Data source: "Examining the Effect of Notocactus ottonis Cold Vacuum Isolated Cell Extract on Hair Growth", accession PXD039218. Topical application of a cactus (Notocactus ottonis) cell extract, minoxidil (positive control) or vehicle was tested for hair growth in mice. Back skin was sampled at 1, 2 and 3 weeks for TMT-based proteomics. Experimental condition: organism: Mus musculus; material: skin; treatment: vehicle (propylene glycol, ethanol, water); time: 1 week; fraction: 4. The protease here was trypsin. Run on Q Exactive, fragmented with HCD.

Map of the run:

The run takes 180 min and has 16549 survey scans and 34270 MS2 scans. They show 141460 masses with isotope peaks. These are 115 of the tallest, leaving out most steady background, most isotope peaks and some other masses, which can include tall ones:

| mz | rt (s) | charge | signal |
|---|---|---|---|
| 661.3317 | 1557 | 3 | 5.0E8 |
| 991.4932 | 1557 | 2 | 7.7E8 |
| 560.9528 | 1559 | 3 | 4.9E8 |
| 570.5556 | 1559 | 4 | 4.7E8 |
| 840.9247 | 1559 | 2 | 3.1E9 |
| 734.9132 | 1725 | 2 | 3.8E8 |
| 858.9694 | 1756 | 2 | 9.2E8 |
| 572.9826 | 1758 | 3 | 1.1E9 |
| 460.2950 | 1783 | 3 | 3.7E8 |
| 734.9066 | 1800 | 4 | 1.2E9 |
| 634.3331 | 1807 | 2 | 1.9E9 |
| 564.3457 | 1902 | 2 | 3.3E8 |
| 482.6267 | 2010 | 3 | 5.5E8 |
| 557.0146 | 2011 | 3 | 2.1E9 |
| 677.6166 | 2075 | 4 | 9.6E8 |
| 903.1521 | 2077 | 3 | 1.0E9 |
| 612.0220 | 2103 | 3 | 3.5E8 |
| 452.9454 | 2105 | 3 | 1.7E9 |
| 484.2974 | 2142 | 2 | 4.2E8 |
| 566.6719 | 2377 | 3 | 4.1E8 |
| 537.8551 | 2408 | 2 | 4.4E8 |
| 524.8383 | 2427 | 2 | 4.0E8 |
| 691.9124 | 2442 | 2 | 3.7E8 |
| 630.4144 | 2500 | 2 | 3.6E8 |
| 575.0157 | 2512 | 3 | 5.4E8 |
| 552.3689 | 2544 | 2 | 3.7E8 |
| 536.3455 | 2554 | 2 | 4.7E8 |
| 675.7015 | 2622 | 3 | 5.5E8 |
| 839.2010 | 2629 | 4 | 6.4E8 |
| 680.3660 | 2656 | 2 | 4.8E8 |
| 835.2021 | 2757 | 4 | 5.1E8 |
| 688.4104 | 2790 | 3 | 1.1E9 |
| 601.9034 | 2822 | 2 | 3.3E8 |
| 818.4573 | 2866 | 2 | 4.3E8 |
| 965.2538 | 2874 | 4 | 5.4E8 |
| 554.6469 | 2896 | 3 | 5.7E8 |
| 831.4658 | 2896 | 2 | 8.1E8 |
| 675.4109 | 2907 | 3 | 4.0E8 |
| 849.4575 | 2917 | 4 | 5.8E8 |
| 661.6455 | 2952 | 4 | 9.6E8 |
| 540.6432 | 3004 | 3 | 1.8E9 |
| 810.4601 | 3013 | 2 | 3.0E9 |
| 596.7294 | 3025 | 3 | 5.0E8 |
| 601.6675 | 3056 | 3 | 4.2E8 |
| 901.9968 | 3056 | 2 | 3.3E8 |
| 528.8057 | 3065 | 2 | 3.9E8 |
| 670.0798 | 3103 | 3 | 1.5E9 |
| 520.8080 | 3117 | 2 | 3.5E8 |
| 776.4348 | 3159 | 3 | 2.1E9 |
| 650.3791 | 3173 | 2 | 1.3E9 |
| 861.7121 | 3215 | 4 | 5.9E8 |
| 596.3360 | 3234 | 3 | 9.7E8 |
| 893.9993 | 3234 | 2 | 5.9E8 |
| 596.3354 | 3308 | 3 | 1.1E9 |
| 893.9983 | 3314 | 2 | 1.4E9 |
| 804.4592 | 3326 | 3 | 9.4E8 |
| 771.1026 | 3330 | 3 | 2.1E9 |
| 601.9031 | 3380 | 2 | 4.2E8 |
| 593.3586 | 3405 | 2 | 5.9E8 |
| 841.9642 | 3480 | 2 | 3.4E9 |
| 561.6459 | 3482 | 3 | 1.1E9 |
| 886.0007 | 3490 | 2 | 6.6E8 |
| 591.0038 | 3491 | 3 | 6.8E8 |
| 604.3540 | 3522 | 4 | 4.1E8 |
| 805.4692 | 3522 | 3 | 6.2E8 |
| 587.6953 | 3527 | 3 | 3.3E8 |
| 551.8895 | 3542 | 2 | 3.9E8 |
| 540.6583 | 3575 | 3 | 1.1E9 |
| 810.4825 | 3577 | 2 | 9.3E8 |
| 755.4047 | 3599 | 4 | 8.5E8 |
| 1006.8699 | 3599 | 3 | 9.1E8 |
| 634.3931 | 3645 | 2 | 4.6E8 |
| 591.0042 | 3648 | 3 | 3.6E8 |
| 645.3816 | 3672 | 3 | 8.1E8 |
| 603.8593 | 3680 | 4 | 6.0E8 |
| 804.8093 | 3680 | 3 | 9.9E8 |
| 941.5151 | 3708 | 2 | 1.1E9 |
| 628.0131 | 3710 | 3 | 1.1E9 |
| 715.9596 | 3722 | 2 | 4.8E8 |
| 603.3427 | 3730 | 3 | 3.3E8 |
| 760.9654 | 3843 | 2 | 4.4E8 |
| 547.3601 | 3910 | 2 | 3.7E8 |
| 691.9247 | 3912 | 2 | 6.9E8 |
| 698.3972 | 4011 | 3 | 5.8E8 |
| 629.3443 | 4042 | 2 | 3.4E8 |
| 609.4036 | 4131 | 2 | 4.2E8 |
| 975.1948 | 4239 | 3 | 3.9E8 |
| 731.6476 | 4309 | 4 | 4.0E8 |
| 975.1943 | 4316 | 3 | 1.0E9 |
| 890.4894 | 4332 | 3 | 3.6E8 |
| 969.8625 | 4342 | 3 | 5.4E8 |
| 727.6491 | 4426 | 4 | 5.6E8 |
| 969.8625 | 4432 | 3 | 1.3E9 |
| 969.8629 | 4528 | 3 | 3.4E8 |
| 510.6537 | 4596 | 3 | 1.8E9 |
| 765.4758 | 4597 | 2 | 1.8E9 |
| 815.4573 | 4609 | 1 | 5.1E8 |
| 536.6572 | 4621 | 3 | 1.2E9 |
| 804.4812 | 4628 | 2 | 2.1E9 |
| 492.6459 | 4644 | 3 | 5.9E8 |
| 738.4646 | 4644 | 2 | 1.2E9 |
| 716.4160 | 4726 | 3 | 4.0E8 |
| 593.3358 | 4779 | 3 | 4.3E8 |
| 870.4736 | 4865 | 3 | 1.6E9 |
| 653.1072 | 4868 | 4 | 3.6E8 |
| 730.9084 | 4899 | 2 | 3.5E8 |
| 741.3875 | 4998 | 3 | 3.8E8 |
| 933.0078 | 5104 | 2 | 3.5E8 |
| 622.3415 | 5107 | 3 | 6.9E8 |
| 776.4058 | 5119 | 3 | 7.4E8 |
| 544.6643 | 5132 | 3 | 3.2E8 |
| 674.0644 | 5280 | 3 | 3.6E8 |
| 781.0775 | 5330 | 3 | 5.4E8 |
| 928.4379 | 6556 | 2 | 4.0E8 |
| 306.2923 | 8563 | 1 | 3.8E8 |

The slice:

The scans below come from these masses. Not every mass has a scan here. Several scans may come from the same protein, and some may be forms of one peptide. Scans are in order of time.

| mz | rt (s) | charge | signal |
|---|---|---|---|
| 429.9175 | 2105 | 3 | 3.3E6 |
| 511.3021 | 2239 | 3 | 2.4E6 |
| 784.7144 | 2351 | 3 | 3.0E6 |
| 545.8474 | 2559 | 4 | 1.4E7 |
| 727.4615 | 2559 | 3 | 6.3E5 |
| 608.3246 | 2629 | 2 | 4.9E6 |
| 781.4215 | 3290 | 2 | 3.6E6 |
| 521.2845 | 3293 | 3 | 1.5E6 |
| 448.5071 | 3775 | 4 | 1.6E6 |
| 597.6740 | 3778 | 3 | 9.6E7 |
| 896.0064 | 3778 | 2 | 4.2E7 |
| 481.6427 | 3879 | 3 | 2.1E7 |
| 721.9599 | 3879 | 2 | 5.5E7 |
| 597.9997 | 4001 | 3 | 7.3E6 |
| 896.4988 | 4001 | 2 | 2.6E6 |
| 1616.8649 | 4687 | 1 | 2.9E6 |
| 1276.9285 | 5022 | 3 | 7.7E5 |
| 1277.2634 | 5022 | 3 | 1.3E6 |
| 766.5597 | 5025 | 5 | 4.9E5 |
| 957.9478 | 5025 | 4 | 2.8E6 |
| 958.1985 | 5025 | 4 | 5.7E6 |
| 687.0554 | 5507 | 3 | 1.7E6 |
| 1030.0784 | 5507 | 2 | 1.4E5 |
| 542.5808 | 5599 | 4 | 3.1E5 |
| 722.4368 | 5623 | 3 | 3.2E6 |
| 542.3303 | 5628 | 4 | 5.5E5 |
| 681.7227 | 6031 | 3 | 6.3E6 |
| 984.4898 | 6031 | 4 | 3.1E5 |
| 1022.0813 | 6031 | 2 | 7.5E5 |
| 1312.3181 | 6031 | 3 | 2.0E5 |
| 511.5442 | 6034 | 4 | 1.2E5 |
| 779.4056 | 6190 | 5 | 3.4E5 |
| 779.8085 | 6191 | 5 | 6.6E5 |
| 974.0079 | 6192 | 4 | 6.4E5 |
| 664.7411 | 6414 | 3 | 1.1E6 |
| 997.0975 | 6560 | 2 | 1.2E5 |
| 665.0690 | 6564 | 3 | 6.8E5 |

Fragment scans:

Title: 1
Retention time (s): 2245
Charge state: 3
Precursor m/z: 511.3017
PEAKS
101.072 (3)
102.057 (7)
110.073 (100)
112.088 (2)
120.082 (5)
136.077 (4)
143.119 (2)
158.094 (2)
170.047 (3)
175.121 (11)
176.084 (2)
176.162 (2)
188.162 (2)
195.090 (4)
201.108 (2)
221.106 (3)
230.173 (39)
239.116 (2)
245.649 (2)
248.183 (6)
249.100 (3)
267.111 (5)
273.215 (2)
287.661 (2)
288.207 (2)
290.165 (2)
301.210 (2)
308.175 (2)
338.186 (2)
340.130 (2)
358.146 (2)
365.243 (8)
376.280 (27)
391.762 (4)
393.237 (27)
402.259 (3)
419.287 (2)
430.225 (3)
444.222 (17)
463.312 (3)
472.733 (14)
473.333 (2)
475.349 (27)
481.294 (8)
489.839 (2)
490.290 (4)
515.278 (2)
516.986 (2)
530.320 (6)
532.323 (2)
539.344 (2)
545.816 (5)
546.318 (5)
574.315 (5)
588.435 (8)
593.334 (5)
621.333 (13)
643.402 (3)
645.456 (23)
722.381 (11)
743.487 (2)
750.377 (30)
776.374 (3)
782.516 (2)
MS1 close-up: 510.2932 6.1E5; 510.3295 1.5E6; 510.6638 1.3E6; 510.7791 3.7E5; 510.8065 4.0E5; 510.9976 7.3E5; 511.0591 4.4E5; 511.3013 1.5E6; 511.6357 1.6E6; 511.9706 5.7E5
Fragment annotation: 102.057 immonium E | 110.073 immonium H | 136.077 immonium Y | 195.090 internal HG | 230.173 whole tag | 239.116 internal EH-28 | 249.100 internal EH-18 | 267.111 internal EH | 308.175 internal HGI | 358.146 internal PME | 365.243 a1 | 376.280 y1 | 391.762 y5^2 | 393.237 b1 | 444.222 b5^2 | 472.733 b6^2 | 475.349 y2 | 490.290 b2 | 588.435 y3 | 593.334 a3 | 621.333 b3 | 645.456 y4 | 722.381 a4 | 750.377 b4 | 782.516 y5
Likeliest peptide: (+229.16)-YPMEHGIVK(+229.16)
Confidence in the match: 99%

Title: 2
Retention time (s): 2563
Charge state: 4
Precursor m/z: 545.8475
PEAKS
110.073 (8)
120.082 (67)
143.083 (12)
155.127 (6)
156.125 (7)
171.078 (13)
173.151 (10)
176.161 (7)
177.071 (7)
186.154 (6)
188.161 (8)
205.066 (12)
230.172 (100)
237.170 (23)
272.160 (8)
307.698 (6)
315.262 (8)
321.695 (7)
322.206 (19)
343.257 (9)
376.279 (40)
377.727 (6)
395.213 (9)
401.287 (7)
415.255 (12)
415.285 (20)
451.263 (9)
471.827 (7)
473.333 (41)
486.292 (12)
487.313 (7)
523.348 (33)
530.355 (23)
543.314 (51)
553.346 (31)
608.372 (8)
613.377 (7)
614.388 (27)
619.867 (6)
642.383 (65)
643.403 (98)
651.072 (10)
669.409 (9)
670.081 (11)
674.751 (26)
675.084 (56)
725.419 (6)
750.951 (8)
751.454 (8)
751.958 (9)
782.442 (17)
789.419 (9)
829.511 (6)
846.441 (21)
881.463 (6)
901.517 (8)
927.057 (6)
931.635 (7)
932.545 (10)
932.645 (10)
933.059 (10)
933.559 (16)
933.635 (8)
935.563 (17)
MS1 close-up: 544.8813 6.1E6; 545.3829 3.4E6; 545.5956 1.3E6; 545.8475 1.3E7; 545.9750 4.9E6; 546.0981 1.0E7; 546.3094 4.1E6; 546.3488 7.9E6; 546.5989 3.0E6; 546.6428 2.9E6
Fragment annotation: 120.082 immonium F | 230.172 whole tag | 315.262 a1 | 343.257 b1 | 376.279 y1 | 415.285 b3^2 | 471.827 b4^2 | 523.348 y2 | 553.346 b8^3 | 613.377 y9^3 | 619.867 y6^2 | 829.511 b8^2 | 881.463 y5
Likeliest peptide: (+229.16)-IK(+229.16)EIK(+229.16)ENDFK(+229.16)
Confidence in the match: 99%

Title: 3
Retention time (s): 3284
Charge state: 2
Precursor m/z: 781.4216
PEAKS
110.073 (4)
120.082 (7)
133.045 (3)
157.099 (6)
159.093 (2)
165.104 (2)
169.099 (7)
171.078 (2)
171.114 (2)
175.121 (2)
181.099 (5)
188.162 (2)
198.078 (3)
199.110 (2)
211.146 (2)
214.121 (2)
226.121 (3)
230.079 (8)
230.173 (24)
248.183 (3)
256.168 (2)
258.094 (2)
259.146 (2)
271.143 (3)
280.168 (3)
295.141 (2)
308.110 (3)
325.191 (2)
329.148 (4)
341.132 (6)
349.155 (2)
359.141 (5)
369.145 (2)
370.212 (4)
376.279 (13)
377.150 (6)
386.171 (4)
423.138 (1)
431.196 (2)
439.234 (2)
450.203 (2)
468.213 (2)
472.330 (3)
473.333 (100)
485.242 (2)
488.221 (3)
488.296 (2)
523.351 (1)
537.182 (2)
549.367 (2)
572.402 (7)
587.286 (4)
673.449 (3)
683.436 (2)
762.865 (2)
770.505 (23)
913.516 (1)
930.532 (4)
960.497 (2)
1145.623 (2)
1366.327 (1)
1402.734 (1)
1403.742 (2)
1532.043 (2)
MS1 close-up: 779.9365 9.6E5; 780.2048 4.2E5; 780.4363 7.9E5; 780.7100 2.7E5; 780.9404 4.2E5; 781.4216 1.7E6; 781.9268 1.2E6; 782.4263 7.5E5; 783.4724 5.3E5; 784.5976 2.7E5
Fragment annotation: 120.082 immonium F | 133.045 immonium C(cam) | 157.099 b2 | 171.114 internal PT-28 | 181.099 internal PT-18 | 199.110 internal PT | 214.121 internal VN | 230.079 internal ND | 230.173 whole tag | 256.168 b3 | 258.094 internal C(+57.02)P | 271.143 internal GVN | 308.110 internal FC(+57.02) | 329.148 internal VND | 341.132 internal C(+57.02)PT-18 | 359.141 internal C(+57.02)PT | 370.212 b4 | 376.279 y1 | 377.150 internal NDF | 386.171 internal GVND | 423.138 internal DFC(+57.02) | 468.213 b5-17 | 473.333 y2 | 485.242 b5 | 537.182 internal NDFC(+57.02) | 572.402 y3 | 673.449 y4 | 770.505 y5 | 913.516 y6-17 | 930.532 y6
Likeliest peptide: VGVNDFC(+57.02)PTVPK(+229.16)
Confidence in the match: 99%

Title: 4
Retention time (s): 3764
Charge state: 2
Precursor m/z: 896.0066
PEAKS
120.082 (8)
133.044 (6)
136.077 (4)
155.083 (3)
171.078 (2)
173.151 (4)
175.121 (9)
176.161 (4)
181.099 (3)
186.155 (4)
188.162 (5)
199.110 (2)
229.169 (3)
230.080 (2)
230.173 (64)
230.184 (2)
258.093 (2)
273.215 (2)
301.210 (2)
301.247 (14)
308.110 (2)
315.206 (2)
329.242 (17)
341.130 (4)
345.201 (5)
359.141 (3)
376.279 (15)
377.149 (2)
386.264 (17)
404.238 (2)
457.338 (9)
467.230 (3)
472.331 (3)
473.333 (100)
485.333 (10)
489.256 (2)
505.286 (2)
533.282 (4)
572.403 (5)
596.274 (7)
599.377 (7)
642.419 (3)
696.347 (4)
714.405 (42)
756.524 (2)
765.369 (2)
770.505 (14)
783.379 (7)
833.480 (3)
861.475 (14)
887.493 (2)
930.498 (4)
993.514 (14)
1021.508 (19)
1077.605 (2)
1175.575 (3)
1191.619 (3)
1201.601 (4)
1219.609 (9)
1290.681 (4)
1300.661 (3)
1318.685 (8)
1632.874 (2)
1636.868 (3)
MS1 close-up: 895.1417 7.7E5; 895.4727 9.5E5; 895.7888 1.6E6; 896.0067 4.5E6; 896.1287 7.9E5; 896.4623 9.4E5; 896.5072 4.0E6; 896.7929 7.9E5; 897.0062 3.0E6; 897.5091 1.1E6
Compared with scan 3, this peptide measures about 229.17 Da heavier. Shared peaks include scan 3's y1, y2, y3 and y5. Moved by the same mass: scan 3's b2 to 386.264, b3 to 485.333, b4 to 599.377, b5 to 714.405.
Fragment annotation: 120.082 immonium F | 133.044 immonium C(cam) | 181.099 internal PT-18 | 199.110 internal PT | 230.080 internal ND | 230.173 whole tag | 258.093 internal C(+57.02)P | 301.247 a1 | 308.110 internal FC(+57.02) | 329.242 b1 | 341.130 internal C(+57.02)PT-18 | 359.141 internal C(+57.02)PT | 376.279 y1 | 377.149 internal NDF | 386.264 b2 | 457.338 a3 | 473.333 y2 | 485.333 b3 | 572.403 y3 | 599.377 b4 | 714.405 b5 | 770.505 y5 | 833.480 a6 | 861.475 b6 | 887.493 precursor-17^2 | 993.514 a7 | 1021.508 b7 | 1077.605 y7 | 1191.619 a9 | 1201.601 b9-18 | 1219.609 b9 | 1290.681 a10 | 1300.661 b10-18 | 1318.685 b10
Likeliest peptide: (+229.16)-VGVNDFC(+57.02)PTVPK(+229.16)
Confidence in the match: 99%

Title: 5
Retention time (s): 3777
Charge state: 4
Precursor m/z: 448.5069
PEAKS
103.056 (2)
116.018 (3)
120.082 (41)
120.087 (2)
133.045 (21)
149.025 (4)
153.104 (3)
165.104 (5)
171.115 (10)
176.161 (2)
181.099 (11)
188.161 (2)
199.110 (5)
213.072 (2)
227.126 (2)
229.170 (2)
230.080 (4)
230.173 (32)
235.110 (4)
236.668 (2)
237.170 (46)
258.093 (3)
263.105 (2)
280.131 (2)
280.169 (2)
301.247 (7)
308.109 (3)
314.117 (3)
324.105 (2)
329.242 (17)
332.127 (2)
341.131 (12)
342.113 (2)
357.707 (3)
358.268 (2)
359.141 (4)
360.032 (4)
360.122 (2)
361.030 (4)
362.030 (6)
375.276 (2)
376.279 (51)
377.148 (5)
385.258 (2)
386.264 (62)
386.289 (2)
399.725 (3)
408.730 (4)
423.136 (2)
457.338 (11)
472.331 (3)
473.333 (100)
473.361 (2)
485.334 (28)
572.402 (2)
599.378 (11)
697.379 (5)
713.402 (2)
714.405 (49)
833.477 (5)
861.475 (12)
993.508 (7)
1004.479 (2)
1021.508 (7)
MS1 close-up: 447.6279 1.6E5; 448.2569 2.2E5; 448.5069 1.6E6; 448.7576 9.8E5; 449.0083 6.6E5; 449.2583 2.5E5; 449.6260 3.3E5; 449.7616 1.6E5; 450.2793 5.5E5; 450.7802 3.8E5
The same neutral mass as scan 4, at another charge and at about the same time. Shared peaks include scan 4's b3, b4, b5, b6, b7, y1, y2 and y3.
Fragment annotation: 120.082 immonium F | 133.045 immonium C(cam) | 171.115 internal PT-28 | 181.099 internal PT-18 | 199.110 internal PT | 230.080 internal ND | 230.173 whole tag | 235.110 internal DF-28 | 237.170 y2^2 | 258.093 internal C(+57.02)P | 263.105 internal DF | 301.247 a1 | 308.109 internal FC(+57.02) | 329.242 b1 | 341.131 internal C(+57.02)PT-18 | 358.268 a2 | 359.141 internal C(+57.02)PT | 376.279 y1 | 377.148 internal NDF | 386.264 b2 | 423.136 internal DFC(+57.02) | 457.338 a3 | 473.333 y2 | 485.334 b3 | 572.402 y3 | 599.378 b4 | 697.379 b5-17 | 714.405 b5 | 833.477 a6 | 861.475 b6 | 993.508 a7 | 1004.479 b7-17 | 1021.508 b7
Likeliest peptide: (+229.16)-VGVNDFC(+57.02)PTVPK(+229.16)
Confidence in the match: 99%

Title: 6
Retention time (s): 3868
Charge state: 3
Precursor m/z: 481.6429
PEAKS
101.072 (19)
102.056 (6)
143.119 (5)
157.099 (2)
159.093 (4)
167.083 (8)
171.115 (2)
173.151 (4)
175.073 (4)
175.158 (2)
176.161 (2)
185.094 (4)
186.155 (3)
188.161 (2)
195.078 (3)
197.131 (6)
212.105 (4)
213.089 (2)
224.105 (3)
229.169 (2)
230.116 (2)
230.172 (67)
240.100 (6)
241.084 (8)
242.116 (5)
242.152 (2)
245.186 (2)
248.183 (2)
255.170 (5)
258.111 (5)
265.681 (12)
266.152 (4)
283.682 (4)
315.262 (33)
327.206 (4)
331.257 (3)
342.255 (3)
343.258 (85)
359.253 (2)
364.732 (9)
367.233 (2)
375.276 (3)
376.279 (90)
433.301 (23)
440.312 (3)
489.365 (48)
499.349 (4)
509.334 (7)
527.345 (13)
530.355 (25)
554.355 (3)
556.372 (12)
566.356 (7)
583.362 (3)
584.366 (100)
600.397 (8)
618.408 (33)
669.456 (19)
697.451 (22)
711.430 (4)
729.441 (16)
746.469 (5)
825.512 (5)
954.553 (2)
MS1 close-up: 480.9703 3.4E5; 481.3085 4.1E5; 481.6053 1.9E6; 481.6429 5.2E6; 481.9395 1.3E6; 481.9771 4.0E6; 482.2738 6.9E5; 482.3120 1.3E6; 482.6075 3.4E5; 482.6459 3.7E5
Fragment annotation: 101.072 immonium Q | 102.056 immonium E | 143.119 internal GL-28 | 157.099 internal PS-28 | 167.083 internal PS-18 | 171.115 internal GL | 185.094 internal PS | 224.105 internal PSG-18 | 230.116 internal QE-28 | 230.172 whole tag | 240.100 internal QE-18 | 242.116 internal PSG | 242.152 internal LQ | 245.186 y2^2 | 258.111 internal QE | 315.262 a1 | 343.258 b1 | 359.253 y1-17 | 364.732 y4-18^2 | 376.279 y1 | 440.312 b2 | 489.365 y2 | 499.349 a3 | 509.334 b3-18 | 527.345 b3 | 556.372 a4 | 566.356 b4-18 | 584.366 b4 | 600.397 y3-18 | 618.408 y3 | 669.456 a5 | 697.451 b5 | 729.441 y4-17 | 746.469 y4 | 825.512 b6 | 954.553 b7
Likeliest peptide: (+229.16)-IPSGLQELK(+229.16)
Confidence in the match: 99%

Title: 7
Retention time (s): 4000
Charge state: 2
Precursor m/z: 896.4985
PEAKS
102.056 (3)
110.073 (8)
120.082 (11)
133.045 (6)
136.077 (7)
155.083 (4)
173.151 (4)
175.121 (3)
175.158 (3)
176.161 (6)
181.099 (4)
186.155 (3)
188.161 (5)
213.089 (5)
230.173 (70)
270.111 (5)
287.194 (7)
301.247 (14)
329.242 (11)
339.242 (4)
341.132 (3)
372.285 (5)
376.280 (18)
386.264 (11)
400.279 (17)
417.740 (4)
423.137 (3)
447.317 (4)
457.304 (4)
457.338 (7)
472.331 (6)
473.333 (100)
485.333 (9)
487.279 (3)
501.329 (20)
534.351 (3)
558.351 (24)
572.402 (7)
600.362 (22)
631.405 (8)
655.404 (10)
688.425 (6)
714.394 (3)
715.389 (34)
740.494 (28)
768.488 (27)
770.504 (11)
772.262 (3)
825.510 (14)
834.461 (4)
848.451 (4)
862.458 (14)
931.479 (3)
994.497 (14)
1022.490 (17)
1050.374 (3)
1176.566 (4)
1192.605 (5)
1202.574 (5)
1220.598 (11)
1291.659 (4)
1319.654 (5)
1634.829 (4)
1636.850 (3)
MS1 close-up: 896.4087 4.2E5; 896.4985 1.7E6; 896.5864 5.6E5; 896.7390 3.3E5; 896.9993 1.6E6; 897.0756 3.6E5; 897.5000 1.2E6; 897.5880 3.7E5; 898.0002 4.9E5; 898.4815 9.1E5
Relative to scan 4, the neutral mass is about 0.98 Da heavier. Shared peaks include scan 4's b1, b2, b3, y1, y2, y3 and y5. Moved by the same mass: that scan's b4 to 600.362, b5 to 715.389, b6 to 862.458, b7 to 1022.490, b9 to 1220.598.
Fragment annotation: 120.082 immonium F | 133.045 immonium C(cam) | 230.173 whole tag | 301.247 a1 | 329.242 b1 | 376.280 y1 | 386.264 b2 | 423.137 internal DFC(+57.02) | 457.338 a3 | 473.333 y2 | 485.333 b3 | 572.402 y3 | 600.362 b4 | 715.389 b5 | 770.504 y5 | 834.461 a6 | 862.458 b6 | 994.497 a7 | 1022.490 b7 | 1192.605 a9 | 1202.574 b9-18 | 1220.598 b9 | 1319.654 b10
Likeliest peptide: (+229.16)-VGVN(+0.98)DFC(+57.02)PTVPK(+229.16)
Confidence in the match: 99%

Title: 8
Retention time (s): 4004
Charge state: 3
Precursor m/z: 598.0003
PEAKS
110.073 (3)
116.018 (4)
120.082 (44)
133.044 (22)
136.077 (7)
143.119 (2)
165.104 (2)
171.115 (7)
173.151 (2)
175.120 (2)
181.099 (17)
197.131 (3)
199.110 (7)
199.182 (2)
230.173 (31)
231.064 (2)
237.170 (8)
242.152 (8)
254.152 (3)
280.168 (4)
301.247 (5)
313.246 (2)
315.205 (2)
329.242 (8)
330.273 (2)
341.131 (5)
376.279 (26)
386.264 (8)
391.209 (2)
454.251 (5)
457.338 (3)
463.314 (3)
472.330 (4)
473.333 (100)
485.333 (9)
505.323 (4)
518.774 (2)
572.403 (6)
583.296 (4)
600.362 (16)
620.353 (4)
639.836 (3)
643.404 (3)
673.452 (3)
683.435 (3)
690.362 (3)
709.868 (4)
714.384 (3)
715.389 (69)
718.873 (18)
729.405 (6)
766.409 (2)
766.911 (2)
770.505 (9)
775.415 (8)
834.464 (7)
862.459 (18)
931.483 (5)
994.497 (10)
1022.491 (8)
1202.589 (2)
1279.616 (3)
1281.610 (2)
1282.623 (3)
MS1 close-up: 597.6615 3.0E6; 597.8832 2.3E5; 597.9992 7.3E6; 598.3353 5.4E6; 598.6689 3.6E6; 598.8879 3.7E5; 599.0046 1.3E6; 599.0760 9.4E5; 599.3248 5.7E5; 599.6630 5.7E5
The same neutral mass as scan 7, in a different charge state and at about the same time. Shared peaks include scan 7's b4, b5, b6, b7, y1, y2, y3 and y5.
Fragment annotation: 120.082 immonium F | 133.044 immonium C(cam) | 171.115 internal PT-28 | 181.099 internal PT-18 | 197.131 internal VP | 199.110 internal PT | 230.173 whole tag | 231.064 internal N(+0.98)D | 237.170 y2^2 | 301.247 a1 | 329.242 b1 | 376.279 y1 | 386.264 b2 | 457.338 a3 | 473.333 y2 | 485.333 b3 | 572.403 y3 | 600.362 b4 | 673.452 y4 | 715.389 b5 | 770.505 y5 | 834.464 a6 | 862.459 b6 | 994.497 a7 | 1022.491 b7 | 1202.589 b9-18
Likeliest peptide: (+229.16)-VGVN(+0.98)DFC(+57.02)PTVPK(+229.16)
Confidence in the match: 99%

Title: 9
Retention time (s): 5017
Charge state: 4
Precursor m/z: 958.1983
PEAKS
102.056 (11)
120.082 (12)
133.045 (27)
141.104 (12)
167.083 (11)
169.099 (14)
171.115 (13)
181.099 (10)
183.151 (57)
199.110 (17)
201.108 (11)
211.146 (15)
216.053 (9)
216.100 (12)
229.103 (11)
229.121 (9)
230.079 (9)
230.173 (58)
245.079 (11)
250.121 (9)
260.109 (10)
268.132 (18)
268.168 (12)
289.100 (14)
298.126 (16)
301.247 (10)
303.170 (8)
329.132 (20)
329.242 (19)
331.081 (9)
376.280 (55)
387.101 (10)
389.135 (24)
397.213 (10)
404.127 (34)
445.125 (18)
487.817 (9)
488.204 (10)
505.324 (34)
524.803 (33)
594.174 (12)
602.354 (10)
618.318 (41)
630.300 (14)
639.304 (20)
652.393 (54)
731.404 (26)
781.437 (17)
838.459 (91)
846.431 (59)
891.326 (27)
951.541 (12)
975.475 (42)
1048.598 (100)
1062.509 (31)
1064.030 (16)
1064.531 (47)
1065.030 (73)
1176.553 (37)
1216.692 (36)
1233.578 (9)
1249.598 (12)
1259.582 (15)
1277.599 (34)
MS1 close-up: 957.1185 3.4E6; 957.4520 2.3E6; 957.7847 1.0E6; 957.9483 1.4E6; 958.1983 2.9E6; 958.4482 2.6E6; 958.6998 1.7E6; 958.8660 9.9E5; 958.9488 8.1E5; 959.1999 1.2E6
Fragment annotation: 102.056 immonium E | 120.082 immonium F | 133.045 immonium C(cam) | 141.104 internal PA-28 | 169.099 internal PA | 171.115 internal IG | 181.099 internal TP-18 | 183.151 internal PI-28 | 199.110 internal TP | 201.108 internal PM-28 | 211.146 internal PI | 216.100 internal NT | 229.103 internal PM | 229.121 internal LD | 230.173 whole tag | 245.079 internal DE | 260.109 internal C(+57.02)V | 268.168 internal PIG | 289.100 internal C(+57.02)Q | 301.247 a1 | 329.132 internal C(+57.02)PA | 329.242 b1 | 376.280 y1 | 389.135 internal PMC(+57.02) | 397.213 internal PIGE | 404.127 internal C(+57.02)QD | 488.204 internal PMC(+57.02)V | 505.324 y2 | 524.803 y7^2 | 618.318 b3 | 652.393 y3 | 731.404 b4 | 781.437 y4 | 838.459 y5 | 846.431 b5 | 951.541 y6 | 975.475 b6 | 1048.598 y7 | 1062.509 b7 | 1176.553 b8 | 1216.692 y9 | 1249.598 a9 | 1259.582 b9-18 | 1277.599 b9
Likeliest peptide: (+229.16)-VC(+57.02)ELDESNTPMC(+57.02)VC(+57.02)QDPTSC(+57.02)PAPIGEFEK(+229.16) isolated at M+1
Confidence in the match: 98%

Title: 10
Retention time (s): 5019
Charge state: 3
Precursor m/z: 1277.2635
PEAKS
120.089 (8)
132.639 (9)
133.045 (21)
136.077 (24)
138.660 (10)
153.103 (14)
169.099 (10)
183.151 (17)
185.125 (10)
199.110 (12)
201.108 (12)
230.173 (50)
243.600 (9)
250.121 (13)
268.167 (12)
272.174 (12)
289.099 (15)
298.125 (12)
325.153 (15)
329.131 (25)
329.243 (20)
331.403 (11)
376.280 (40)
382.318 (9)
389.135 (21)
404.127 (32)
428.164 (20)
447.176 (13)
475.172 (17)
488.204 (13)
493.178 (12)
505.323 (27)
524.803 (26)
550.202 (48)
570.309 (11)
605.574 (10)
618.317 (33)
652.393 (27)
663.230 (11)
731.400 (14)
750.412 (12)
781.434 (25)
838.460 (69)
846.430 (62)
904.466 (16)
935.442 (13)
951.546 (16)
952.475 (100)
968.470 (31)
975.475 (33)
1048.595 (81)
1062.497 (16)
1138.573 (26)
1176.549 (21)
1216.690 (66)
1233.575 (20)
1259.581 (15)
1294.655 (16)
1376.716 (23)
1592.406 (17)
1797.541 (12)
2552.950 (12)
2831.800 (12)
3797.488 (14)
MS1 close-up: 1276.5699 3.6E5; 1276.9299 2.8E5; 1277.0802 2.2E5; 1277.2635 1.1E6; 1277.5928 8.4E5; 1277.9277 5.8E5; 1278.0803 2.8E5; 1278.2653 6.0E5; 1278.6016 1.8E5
Fragment annotation: 133.045 immonium C(cam) | 169.099 internal PA | 199.110 internal TP | 230.173 whole tag | 268.167 internal PIG | 289.099 internal C(+57.02)Q | 329.131 internal C(+57.02)PA | 329.243 b1 | 376.280 y1 | 389.135 internal PMC(+57.02) | 404.127 internal C(+57.02)QD | 488.204 internal PMC(+57.02)V | 505.323 y2 | 524.803 y7^2 | 618.317 b3 | 652.393 y3 | 731.400 b4 | 781.434 y4 | 838.460 y5 | 846.430 b5 | 951.546 y6 | 975.475 b6 | 1048.595 y7 | 1062.497 b7 | 1176.549 b8 | 1216.690 y9 | 1259.581 b9-18 | 1376.716 y10
Likeliest peptide: (+229.16)-VC(+57.02)ELDESNTPMC(+57.02)VC(+57.02)QDPTSC(+57.02)PAPIGEFEK(+229.16) isolated at M+1
Confidence in the match: 98%

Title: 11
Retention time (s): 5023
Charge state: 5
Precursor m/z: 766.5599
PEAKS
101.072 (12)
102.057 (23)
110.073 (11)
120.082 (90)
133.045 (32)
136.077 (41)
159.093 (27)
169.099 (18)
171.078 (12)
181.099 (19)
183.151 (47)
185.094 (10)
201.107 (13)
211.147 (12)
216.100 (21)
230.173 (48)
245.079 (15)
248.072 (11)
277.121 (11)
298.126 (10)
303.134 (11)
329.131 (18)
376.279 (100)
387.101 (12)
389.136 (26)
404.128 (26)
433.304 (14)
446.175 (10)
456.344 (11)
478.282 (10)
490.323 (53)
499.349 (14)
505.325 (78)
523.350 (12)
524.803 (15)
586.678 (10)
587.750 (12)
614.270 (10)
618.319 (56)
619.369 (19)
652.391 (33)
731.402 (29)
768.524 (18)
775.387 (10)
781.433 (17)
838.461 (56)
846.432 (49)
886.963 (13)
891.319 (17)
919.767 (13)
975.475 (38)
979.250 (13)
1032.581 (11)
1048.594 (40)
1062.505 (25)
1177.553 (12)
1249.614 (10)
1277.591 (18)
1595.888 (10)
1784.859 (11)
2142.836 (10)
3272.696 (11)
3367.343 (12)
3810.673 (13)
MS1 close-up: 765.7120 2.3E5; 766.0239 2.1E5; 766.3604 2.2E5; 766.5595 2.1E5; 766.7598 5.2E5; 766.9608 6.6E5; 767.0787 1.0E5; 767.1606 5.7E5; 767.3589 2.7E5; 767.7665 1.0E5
Fragment annotation: 101.072 immonium Q | 102.057 immonium E | 120.082 immonium F | 133.045 immonium C(cam) | 169.099 internal PA | 183.151 internal PI-28 | 211.147 internal PI | 216.100 internal NT | 230.173 whole tag | 245.079 internal DE | 248.072 internal SC(+57.02) | 277.121 internal EF | 303.134 internal SNT | 329.131 internal C(+57.02)PA | 376.279 y1 | 389.136 internal PMC(+57.02) | 404.128 internal C(+57.02)QD | 446.175 internal PTSC(+57.02) | 505.325 y2 | 524.803 y7^2 | 614.270 internal PTSC(+57.02)PA | 618.319 b3 | 652.391 y3 | 731.402 b4 | 781.433 y4 | 838.461 y5 | 846.432 b5 | 975.475 b6 | 1048.594 y7 | 1062.505 b7 | 1249.614 a9 | 1277.591 b9
Likeliest peptide: (+229.16)-VC(+57.02)ELDESNTPMC(+57.02)VC(+57.02)QDPTSC(+57.02)PAPIGEFEK(+229.16)
Confidence in the match: 90%

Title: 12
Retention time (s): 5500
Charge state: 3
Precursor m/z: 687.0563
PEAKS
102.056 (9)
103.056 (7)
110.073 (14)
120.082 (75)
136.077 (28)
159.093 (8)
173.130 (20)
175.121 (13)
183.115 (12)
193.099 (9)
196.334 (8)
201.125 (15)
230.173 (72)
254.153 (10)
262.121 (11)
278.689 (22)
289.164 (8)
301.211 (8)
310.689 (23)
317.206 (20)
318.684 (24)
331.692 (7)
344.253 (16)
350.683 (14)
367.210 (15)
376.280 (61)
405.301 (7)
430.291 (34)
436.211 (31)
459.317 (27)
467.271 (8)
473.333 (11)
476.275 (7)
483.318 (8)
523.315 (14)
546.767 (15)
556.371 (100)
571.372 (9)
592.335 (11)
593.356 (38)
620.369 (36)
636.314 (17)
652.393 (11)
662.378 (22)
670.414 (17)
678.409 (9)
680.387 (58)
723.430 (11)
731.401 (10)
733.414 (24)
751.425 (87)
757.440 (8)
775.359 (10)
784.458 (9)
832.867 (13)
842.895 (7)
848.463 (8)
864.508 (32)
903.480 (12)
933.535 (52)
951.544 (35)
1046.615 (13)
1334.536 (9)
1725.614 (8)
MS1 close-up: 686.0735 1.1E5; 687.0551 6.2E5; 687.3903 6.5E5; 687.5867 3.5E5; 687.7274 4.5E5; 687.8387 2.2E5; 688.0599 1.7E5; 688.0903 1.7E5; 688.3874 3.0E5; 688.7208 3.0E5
Fragment annotation: 120.082 immonium F | 136.077 immonium Y | 173.130 internal IS-28 | 183.115 internal IS-18 | 201.125 internal IS | 230.173 whole tag | 262.121 internal FN | 278.689 y3-64^2 | 310.689 y3^2 | 317.206 b1 | 376.280 y1 | 430.291 b2 | 459.317 y2-64 | 523.315 y2 | 556.371 y3-64 | 593.356 b3 | 620.369 y3 | 652.393 a4 | 662.378 b4-18 | 670.414 y4-64 | 680.387 b4 | 723.430 a5 | 733.414 b5-18 | 751.425 b5 | 784.458 y5-64 | 848.463 y5 | 864.508 b6 | 933.535 b7-18 | 951.544 b7 | 1046.615 b8-18
Likeliest peptide: (+229.16)-SLYSAISLFNNPM(+15.99)K(+229.16)
Confidence in the match: 99%

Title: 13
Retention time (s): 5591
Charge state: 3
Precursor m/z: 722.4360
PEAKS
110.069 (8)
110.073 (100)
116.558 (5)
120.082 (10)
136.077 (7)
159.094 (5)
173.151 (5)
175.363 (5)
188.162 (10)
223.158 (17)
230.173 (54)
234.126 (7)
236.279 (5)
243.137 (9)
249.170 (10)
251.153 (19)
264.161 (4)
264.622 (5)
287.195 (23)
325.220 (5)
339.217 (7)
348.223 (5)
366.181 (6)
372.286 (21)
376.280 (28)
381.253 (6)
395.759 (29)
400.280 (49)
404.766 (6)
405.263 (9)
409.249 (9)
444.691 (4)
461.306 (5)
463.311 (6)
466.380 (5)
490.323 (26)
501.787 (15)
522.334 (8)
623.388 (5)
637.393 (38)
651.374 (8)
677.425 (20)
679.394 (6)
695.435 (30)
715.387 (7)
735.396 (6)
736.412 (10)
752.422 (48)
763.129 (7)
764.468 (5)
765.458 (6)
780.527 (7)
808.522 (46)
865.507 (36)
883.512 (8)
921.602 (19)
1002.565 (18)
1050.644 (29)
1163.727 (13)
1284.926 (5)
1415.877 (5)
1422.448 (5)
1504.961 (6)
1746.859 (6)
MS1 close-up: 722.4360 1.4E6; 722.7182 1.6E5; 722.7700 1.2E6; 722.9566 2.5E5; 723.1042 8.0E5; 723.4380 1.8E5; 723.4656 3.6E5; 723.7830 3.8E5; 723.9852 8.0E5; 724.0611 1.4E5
Fragment annotation: 110.073 immonium H | 120.082 immonium F | 223.158 internal LH-28 | 230.173 whole tag | 243.137 internal LE | 251.153 internal LH | 287.195 b1 | 366.181 internal HLD | 372.286 a2 | 376.280 y1 | 400.280 b2 | 409.249 internal LPPT | 490.323 y2 | 501.787 y6^2 | 522.334 internal PPTLL | 637.393 y3 | 651.374 internal PPTLLE | 677.425 b5-18 | 679.394 y9^2 | 695.435 b5 | 735.396 y4-17 | 752.422 y4 | 780.527 a6 | 808.522 b6 | 865.507 y5 | 883.512 y13^2 | 921.602 b7 | 1002.565 y6 | 1050.644 b8 | 1163.727 b9
Likeliest peptide: (+229.16)-GLPPTLLELHLDFNK(+229.16)
Confidence in the match: 99%

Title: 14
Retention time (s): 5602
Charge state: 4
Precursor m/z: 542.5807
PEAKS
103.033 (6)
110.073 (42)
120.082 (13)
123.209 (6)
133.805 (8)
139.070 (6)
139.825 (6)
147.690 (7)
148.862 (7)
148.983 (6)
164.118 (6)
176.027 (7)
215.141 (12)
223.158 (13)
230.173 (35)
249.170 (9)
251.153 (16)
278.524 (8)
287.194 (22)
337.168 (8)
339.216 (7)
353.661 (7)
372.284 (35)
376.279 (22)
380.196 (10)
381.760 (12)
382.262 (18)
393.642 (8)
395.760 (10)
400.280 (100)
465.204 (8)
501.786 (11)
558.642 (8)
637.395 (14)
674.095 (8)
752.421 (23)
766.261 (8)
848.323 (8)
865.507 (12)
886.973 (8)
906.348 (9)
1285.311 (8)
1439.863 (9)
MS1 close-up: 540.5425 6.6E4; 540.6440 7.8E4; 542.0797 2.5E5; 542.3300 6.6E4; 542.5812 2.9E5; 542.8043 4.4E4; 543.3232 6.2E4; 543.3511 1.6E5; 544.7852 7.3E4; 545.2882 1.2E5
Fragment annotation: 110.073 immonium H | 120.082 immonium F | 215.141 internal TL | 223.158 internal LH-28 | 230.173 whole tag | 251.153 internal LH | 287.194 b1 | 372.284 a2 | 376.279 y1 | 380.196 internal ELH | 400.280 b2 | 501.786 y6^2 | 637.395 y3 | 752.421 y4 | 865.507 y5
Likeliest peptide: (+229.16)-GLPPTLLELHLDFNK(+229.16) isolated at M+2
Confidence in the match: 99%

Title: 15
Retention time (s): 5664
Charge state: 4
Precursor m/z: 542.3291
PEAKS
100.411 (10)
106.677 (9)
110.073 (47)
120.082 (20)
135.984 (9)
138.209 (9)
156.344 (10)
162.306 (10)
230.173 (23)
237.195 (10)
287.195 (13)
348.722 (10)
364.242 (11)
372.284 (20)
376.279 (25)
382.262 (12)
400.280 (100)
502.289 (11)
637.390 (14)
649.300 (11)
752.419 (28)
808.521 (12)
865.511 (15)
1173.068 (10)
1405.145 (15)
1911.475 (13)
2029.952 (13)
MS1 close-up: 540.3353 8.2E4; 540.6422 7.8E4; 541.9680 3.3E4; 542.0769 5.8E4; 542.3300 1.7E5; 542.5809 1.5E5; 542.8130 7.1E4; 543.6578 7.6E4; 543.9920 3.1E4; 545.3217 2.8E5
Fragment annotation: 110.073 immonium H | 120.082 immonium F | 230.173 whole tag | 287.195 b1 | 372.284 a2 | 376.279 y1 | 382.262 b2-18 | 400.280 b2 | 637.390 y3 | 752.419 y4 | 808.521 b6 | 865.511 y5
Likeliest peptide: (+229.16)-GLPPTLLELHLDFNK(+229.16) isolated at M+1
Confidence in the match: 99%

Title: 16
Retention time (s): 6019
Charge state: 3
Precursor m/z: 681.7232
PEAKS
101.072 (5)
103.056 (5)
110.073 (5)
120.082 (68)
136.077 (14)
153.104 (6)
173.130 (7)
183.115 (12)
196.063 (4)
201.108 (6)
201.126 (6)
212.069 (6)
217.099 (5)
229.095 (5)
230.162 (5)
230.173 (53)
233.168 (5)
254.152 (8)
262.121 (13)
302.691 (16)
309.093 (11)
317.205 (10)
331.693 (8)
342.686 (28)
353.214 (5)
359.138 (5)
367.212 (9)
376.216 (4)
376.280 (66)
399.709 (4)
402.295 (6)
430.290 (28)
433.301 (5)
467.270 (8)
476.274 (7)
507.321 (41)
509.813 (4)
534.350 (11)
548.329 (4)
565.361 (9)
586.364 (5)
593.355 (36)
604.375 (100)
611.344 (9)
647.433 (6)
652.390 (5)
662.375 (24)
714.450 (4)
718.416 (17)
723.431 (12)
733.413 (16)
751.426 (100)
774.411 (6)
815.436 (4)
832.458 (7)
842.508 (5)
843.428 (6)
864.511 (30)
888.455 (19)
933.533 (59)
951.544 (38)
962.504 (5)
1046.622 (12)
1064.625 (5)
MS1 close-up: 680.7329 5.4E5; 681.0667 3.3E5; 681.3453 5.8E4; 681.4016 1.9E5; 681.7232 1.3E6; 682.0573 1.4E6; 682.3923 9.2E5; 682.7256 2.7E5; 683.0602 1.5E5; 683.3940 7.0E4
Against scan 12, the neutral mass is about 16.00 Da lighter. Recurring here: that scan's b1, b2, b3, b5, b6, b7 and y1. Moved by the same mass, divided by the ion's charge: scan 12's y2 to 507.321, y3 to 604.375, y3^2 to 302.691, y5 to 832.458.
Fragment annotation: 120.082 immonium F | 136.077 immonium Y | 173.130 internal IS-28 | 183.115 internal IS-18 | 201.126 internal IS | 229.095 internal NN | 230.173 whole tag | 262.121 internal FN | 302.691 y3^2 | 317.205 b1 | 376.280 y1 | 402.295 a2 | 430.290 b2 | 507.321 y2 | 565.361 a3 | 586.364 y3-18 | 593.355 b3 | 604.375 y3 | 662.375 b4-18 | 718.416 y4 | 723.431 a5 | 733.413 b5-18 | 751.426 b5 | 815.436 y5-17 | 832.458 y5 | 864.511 b6 | 933.533 b7-18 | 951.544 b7 | 962.504 y6-17 | 1046.622 b8-18 | 1064.625 b8
Likeliest peptide: (+229.16)-SLYSAISLFNNPMK(+229.16)
Confidence in the match: 99%

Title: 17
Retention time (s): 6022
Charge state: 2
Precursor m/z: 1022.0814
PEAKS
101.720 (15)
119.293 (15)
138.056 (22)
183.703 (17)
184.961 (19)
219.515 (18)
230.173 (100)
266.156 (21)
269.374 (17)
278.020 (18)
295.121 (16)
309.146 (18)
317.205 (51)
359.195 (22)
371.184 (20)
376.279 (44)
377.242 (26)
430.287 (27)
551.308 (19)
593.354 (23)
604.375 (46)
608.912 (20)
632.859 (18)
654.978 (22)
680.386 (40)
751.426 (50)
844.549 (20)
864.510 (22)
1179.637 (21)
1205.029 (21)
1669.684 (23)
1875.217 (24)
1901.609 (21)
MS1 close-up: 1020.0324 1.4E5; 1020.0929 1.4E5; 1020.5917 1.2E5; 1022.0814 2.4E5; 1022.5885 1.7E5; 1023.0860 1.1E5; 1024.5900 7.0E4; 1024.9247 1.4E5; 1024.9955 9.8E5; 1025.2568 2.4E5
The same neutral mass as scan 16, in a different charge state and at about the same time. The peaks in common include that scan's b1, b2, b3, b5, b6, y1 and y3.
Fragment annotation: 230.173 whole tag | 317.205 b1 | 359.195 internal SAIS | 376.279 y1 | 430.287 b2 | 593.354 b3 | 604.375 y3 | 680.386 b4 | 751.426 b5 | 864.510 b6 | 1179.637 y8
Likeliest peptide: (+229.16)-SLYSAISLFNNPMK(+229.16)
Confidence in the match: 99%

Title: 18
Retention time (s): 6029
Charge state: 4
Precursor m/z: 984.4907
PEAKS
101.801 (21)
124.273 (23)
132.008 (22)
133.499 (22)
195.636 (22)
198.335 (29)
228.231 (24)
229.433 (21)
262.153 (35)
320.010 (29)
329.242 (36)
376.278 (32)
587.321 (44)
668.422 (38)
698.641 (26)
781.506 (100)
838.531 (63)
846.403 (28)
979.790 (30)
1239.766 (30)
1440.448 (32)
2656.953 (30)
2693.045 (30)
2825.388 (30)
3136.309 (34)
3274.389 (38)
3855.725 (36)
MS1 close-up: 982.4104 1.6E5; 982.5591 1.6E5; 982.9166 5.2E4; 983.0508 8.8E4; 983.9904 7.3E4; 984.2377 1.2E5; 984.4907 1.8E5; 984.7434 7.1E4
Fragment annotation: 262.153 y2 | 329.242 b1 | 587.321 y5 | 668.422 b4 | 781.506 b5 | 838.531 b6
Likeliest peptide: (+229.16)-VPELLGPEDQLVLGPDQPEDEVGESSEEEPVESR isolated at M+2
Confidence in the match: 60%

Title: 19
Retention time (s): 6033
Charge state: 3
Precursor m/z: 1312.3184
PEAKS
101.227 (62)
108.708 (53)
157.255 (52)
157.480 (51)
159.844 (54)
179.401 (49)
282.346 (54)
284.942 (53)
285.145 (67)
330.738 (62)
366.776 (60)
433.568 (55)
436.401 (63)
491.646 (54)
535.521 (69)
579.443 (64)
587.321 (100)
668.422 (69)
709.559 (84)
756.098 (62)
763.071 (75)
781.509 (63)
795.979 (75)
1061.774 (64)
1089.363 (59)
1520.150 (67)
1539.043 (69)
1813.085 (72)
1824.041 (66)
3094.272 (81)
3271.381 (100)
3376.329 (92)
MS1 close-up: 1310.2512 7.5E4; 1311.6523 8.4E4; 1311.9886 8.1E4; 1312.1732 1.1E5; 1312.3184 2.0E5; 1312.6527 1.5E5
Fragment annotation: 587.321 y5 | 668.422 b4 | 781.509 b5
Likeliest peptide: (+229.16)-VPELLGPEDQLVLGPDQPEDEVGESSEEEPVESR isolated at M+2
Confidence in the match: 60%
Also possible: (+229.16)-ESVHGQRSRPQGPFQDSSRQPQAGQGQPSQSGSGR (10%)
Another sequence also explains some of the peaks.

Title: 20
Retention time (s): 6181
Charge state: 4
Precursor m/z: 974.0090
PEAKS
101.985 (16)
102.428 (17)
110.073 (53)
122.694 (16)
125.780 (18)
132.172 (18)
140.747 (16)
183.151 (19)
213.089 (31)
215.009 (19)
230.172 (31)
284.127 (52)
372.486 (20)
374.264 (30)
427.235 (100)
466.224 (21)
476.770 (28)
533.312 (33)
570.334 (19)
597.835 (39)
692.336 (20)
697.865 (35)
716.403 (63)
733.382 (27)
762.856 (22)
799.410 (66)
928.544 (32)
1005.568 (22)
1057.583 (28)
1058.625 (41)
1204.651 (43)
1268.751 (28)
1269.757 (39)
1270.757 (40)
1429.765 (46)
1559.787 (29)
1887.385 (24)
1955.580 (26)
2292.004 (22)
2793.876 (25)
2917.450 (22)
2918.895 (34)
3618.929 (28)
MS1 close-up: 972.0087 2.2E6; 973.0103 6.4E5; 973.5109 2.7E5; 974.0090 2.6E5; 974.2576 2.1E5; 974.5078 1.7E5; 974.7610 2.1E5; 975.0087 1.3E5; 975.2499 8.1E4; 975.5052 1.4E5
Fragment annotation: 110.073 immonium H | 230.172 whole tag | 284.127 internal EPG | 427.235 b6^2 | 476.770 b7^2 | 533.312 b8^2 | 597.835 b9^2 | 697.865 b11-18^2 | 716.403 b5 | 733.382 b12-18^2 | 799.410 b13^2 | 928.544 y8 | 1057.583 y9 | 1204.651 y10 | 1429.765 y13
Likeliest peptide: (+229.16)-GMNALHVLEMSANPLENNGIEPGAFEGVTVFHIR
Confidence in the match: 90%

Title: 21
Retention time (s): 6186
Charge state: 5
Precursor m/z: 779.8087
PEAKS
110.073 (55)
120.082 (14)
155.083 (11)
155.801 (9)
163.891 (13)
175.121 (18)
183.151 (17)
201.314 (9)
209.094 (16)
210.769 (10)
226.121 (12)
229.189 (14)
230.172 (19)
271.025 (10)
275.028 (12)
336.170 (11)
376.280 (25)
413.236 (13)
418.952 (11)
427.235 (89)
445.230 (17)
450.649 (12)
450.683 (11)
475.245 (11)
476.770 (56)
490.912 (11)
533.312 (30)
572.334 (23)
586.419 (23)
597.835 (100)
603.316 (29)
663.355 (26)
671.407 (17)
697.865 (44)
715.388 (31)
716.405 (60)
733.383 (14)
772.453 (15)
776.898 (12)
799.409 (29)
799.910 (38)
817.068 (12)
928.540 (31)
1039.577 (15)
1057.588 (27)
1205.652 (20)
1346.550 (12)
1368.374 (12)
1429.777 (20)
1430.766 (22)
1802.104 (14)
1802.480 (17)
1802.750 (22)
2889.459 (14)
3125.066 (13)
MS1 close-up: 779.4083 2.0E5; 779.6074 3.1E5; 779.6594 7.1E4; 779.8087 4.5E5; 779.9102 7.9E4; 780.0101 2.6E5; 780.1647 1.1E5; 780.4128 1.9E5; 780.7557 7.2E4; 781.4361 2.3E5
Fragment annotation: 110.073 immonium H | 120.082 immonium F | 155.083 internal PG | 175.121 y1 | 226.121 internal PGA | 230.172 whole tag | 427.235 b6^2 | 476.770 b7^2 | 533.312 b8^2 | 572.334 y4 | 597.835 b9^2 | 603.316 b4 | 663.355 b10^2 | 671.407 y5 | 697.865 b11-18^2 | 715.388 y13^2 | 716.405 b5 | 733.383 b12-18^2 | 772.453 y6 | 799.409 b13^2 | 799.910 b13^2 13C | 928.540 y8 | 1039.577 y9-18 | 1057.588 y9 | 1429.777 y13
Likeliest peptide: (+229.16)-GMNALHVLEMSANPLENNGIEPGAFEGVTVFHIR isolated at M+2
Confidence in the match: 80%
Also possible: (+229.16)-GMNALHVLEMSANPLENN(+0.98)GIEPGAFEGVTVFHIR isolated at M+1 (5%)
Deamidation and a 13C precursor both add about 1 Da.

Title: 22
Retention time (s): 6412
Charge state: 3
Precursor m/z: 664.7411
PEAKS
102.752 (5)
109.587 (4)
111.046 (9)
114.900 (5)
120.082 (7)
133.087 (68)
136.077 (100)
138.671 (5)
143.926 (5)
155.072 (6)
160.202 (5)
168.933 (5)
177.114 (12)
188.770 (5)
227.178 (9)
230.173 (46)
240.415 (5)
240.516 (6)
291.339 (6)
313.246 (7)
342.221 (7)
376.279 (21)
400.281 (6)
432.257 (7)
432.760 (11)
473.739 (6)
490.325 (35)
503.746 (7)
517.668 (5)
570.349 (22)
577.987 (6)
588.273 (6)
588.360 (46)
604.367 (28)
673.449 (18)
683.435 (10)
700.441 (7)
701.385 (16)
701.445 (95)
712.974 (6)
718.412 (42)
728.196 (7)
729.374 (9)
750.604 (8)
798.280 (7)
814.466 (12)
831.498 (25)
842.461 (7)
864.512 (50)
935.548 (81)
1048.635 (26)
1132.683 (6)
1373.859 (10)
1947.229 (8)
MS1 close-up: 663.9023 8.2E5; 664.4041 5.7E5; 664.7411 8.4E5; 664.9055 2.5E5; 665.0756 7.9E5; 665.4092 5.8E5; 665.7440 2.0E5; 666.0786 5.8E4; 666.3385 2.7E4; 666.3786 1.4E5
Fragment annotation: 136.077 immonium Y | 227.178 internal LI | 230.173 whole tag | 376.279 y1 | 400.281 b2 | 490.325 y2 | 570.349 b4-18 | 588.360 b4 | 604.367 y3 | 673.449 a5 | 683.435 b5-18 | 701.385 y4-17 | 701.445 b5 | 718.412 y4 | 814.466 y5-17 | 831.498 y5 | 864.512 b6 | 935.548 b7 | 1048.635 b8
Likeliest peptide: (+229.16)-GLTSLYALILNNNK(+229.16)
Confidence in the match: 99%

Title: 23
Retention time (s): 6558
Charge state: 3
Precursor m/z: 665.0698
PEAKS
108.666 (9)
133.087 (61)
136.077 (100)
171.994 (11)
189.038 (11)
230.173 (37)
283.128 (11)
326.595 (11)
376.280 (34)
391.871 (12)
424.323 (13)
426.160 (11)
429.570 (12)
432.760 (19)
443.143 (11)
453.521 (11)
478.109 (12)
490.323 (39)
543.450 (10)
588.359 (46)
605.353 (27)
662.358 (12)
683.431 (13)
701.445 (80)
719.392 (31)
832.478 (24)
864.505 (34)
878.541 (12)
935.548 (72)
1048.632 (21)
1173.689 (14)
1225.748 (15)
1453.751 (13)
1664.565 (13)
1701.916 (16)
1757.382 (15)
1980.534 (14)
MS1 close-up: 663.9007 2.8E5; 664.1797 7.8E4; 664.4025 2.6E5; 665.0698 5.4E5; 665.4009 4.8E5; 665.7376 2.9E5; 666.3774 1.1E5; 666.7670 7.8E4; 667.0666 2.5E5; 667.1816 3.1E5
Relative to scan 22, the neutral mass is about 0.99 Da heavier. Recurring here: that scan's b4, b5, b6, b7, b8, y1 and y2. Moved by the same mass: that scan's y3 to 605.353, y4 to 719.392, y5 to 832.478.
Fragment annotation: 136.077 immonium Y | 230.173 whole tag | 376.280 y1 | 490.323 y2 | 588.359 b4 | 605.353 y3 | 683.431 b5-18 | 701.445 b5 | 719.392 y4 | 832.478 y5 | 864.505 b6 | 935.548 b7 | 1048.632 b8
Likeliest peptide: (+229.16)-GLTSLYALILNN(+0.98)NK(+229.16)
Confidence in the match: 98%

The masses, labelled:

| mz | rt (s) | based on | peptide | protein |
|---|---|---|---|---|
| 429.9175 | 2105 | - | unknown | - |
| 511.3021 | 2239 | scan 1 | (+229.16)-YPMEHGIVK(+229.16) | Actr1a |
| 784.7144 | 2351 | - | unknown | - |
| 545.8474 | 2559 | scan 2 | (+229.16)-IK(+229.16)EIK(+229.16)ENDFK(+229.16) | Aspn |
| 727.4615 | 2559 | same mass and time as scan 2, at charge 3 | (+229.16)-IK(+229.16)EIK(+229.16)ENDFK(+229.16) | Aspn |
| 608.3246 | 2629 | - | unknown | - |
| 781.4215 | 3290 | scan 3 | VGVNDFC(+57.02)PTVPK(+229.16) | Aspn |
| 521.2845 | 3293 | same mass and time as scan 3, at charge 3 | VGVNDFC(+57.02)PTVPK(+229.16) | Aspn |
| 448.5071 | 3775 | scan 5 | (+229.16)-VGVNDFC(+57.02)PTVPK(+229.16) | Aspn |
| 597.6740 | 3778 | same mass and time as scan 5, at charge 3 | (+229.16)-VGVNDFC(+57.02)PTVPK(+229.16) | Aspn |
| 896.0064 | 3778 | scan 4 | (+229.16)-VGVNDFC(+57.02)PTVPK(+229.16) | Aspn |
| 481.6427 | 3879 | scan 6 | (+229.16)-IPSGLQELK(+229.16) | Aspn |
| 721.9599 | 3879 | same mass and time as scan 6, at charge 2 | (+229.16)-IPSGLQELK(+229.16) | Aspn |
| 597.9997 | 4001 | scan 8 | (+229.16)-VGVN(+0.98)DFC(+57.02)PTVPK(+229.16) | Aspn |
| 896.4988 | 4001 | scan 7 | (+229.16)-VGVN(+0.98)DFC(+57.02)PTVPK(+229.16) | Aspn |
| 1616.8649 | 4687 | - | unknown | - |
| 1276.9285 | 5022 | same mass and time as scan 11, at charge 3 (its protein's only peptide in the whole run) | (+229.16)-VC(+57.02)ELDESNTPMC(+57.02)VC(+57.02)QDPTSC(+57.02)PAPIGEFEK(+229.16) | Sparc (rests on one peptide) |
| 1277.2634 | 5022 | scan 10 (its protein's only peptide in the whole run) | (+229.16)-VC(+57.02)ELDESNTPMC(+57.02)VC(+57.02)QDPTSC(+57.02)PAPIGEFEK(+229.16) isolated at M+1 | Sparc (rests on one peptide) |
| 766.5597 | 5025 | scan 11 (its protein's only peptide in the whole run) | (+229.16)-VC(+57.02)ELDESNTPMC(+57.02)VC(+57.02)QDPTSC(+57.02)PAPIGEFEK(+229.16) | Sparc (rests on one peptide) |
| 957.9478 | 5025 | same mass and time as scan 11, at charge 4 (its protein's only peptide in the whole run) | (+229.16)-VC(+57.02)ELDESNTPMC(+57.02)VC(+57.02)QDPTSC(+57.02)PAPIGEFEK(+229.16) | Sparc (rests on one peptide) |
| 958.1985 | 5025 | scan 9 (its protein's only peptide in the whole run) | (+229.16)-VC(+57.02)ELDESNTPMC(+57.02)VC(+57.02)QDPTSC(+57.02)PAPIGEFEK(+229.16) isolated at M+1 | Sparc (rests on one peptide) |
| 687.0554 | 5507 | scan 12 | (+229.16)-SLYSAISLFNNPM(+15.99)K(+229.16) | Aspn |
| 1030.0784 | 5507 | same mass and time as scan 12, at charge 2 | (+229.16)-SLYSAISLFNNPM(+15.99)K(+229.16) | Aspn |
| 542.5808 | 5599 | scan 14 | (+229.16)-GLPPTLLELHLDFNK(+229.16) isolated at M+2 | Aspn |
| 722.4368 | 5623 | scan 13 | (+229.16)-GLPPTLLELHLDFNK(+229.16) | Aspn |
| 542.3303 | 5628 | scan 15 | (+229.16)-GLPPTLLELHLDFNK(+229.16) isolated at M+1 | Aspn |
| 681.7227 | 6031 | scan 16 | (+229.16)-SLYSAISLFNNPMK(+229.16) | Aspn |
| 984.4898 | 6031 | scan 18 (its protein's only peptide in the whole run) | (+229.16)-VPELLGPEDQLVLGPDQPEDEVGESSEEEPVESR isolated at M+2 (uncertain) | Cavin3, if the peptide is right (rests on one peptide) |
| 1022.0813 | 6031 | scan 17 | (+229.16)-SLYSAISLFNNPMK(+229.16) | Aspn |
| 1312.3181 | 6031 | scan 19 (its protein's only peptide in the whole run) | (+229.16)-VPELLGPEDQLVLGPDQPEDEVGESSEEEPVESR isolated at M+2 (uncertain) | Cavin3, if the peptide is right (rests on one peptide) |
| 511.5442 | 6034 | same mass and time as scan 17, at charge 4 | (+229.16)-SLYSAISLFNNPMK(+229.16) | Aspn |
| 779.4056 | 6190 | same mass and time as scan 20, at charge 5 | (+229.16)-GMNALHVLEMSANPLENNGIEPGAFEGVTVFHIR | Aspn |
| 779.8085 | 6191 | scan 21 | (+229.16)-GMNALHVLEMSANPLENNGIEPGAFEGVTVFHIR isolated at M+2 (uncertain) | Aspn |
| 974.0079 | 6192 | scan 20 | (+229.16)-GMNALHVLEMSANPLENNGIEPGAFEGVTVFHIR | Aspn |
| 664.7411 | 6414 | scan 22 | (+229.16)-GLTSLYALILNNNK(+229.16) | Aspn |
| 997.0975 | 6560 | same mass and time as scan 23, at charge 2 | (+229.16)-GLTSLYALILNN(+0.98)NK(+229.16) | Aspn |
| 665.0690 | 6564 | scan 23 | (+229.16)-GLTSLYALILNN(+0.98)NK(+229.16) | Aspn |

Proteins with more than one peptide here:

- Scans 2, 3, 4, 5, 6, 7, 8, 12, 13, 14, 15, 16, 17, 20, 21, 22 and 23: 7 peptides of Asporin (Aspn, Q99MQ4, Mus musculus). These scans cover residues 107-130, 186-219, 231-245, 297-305, 320-331 and 335-348 of its 373 residues.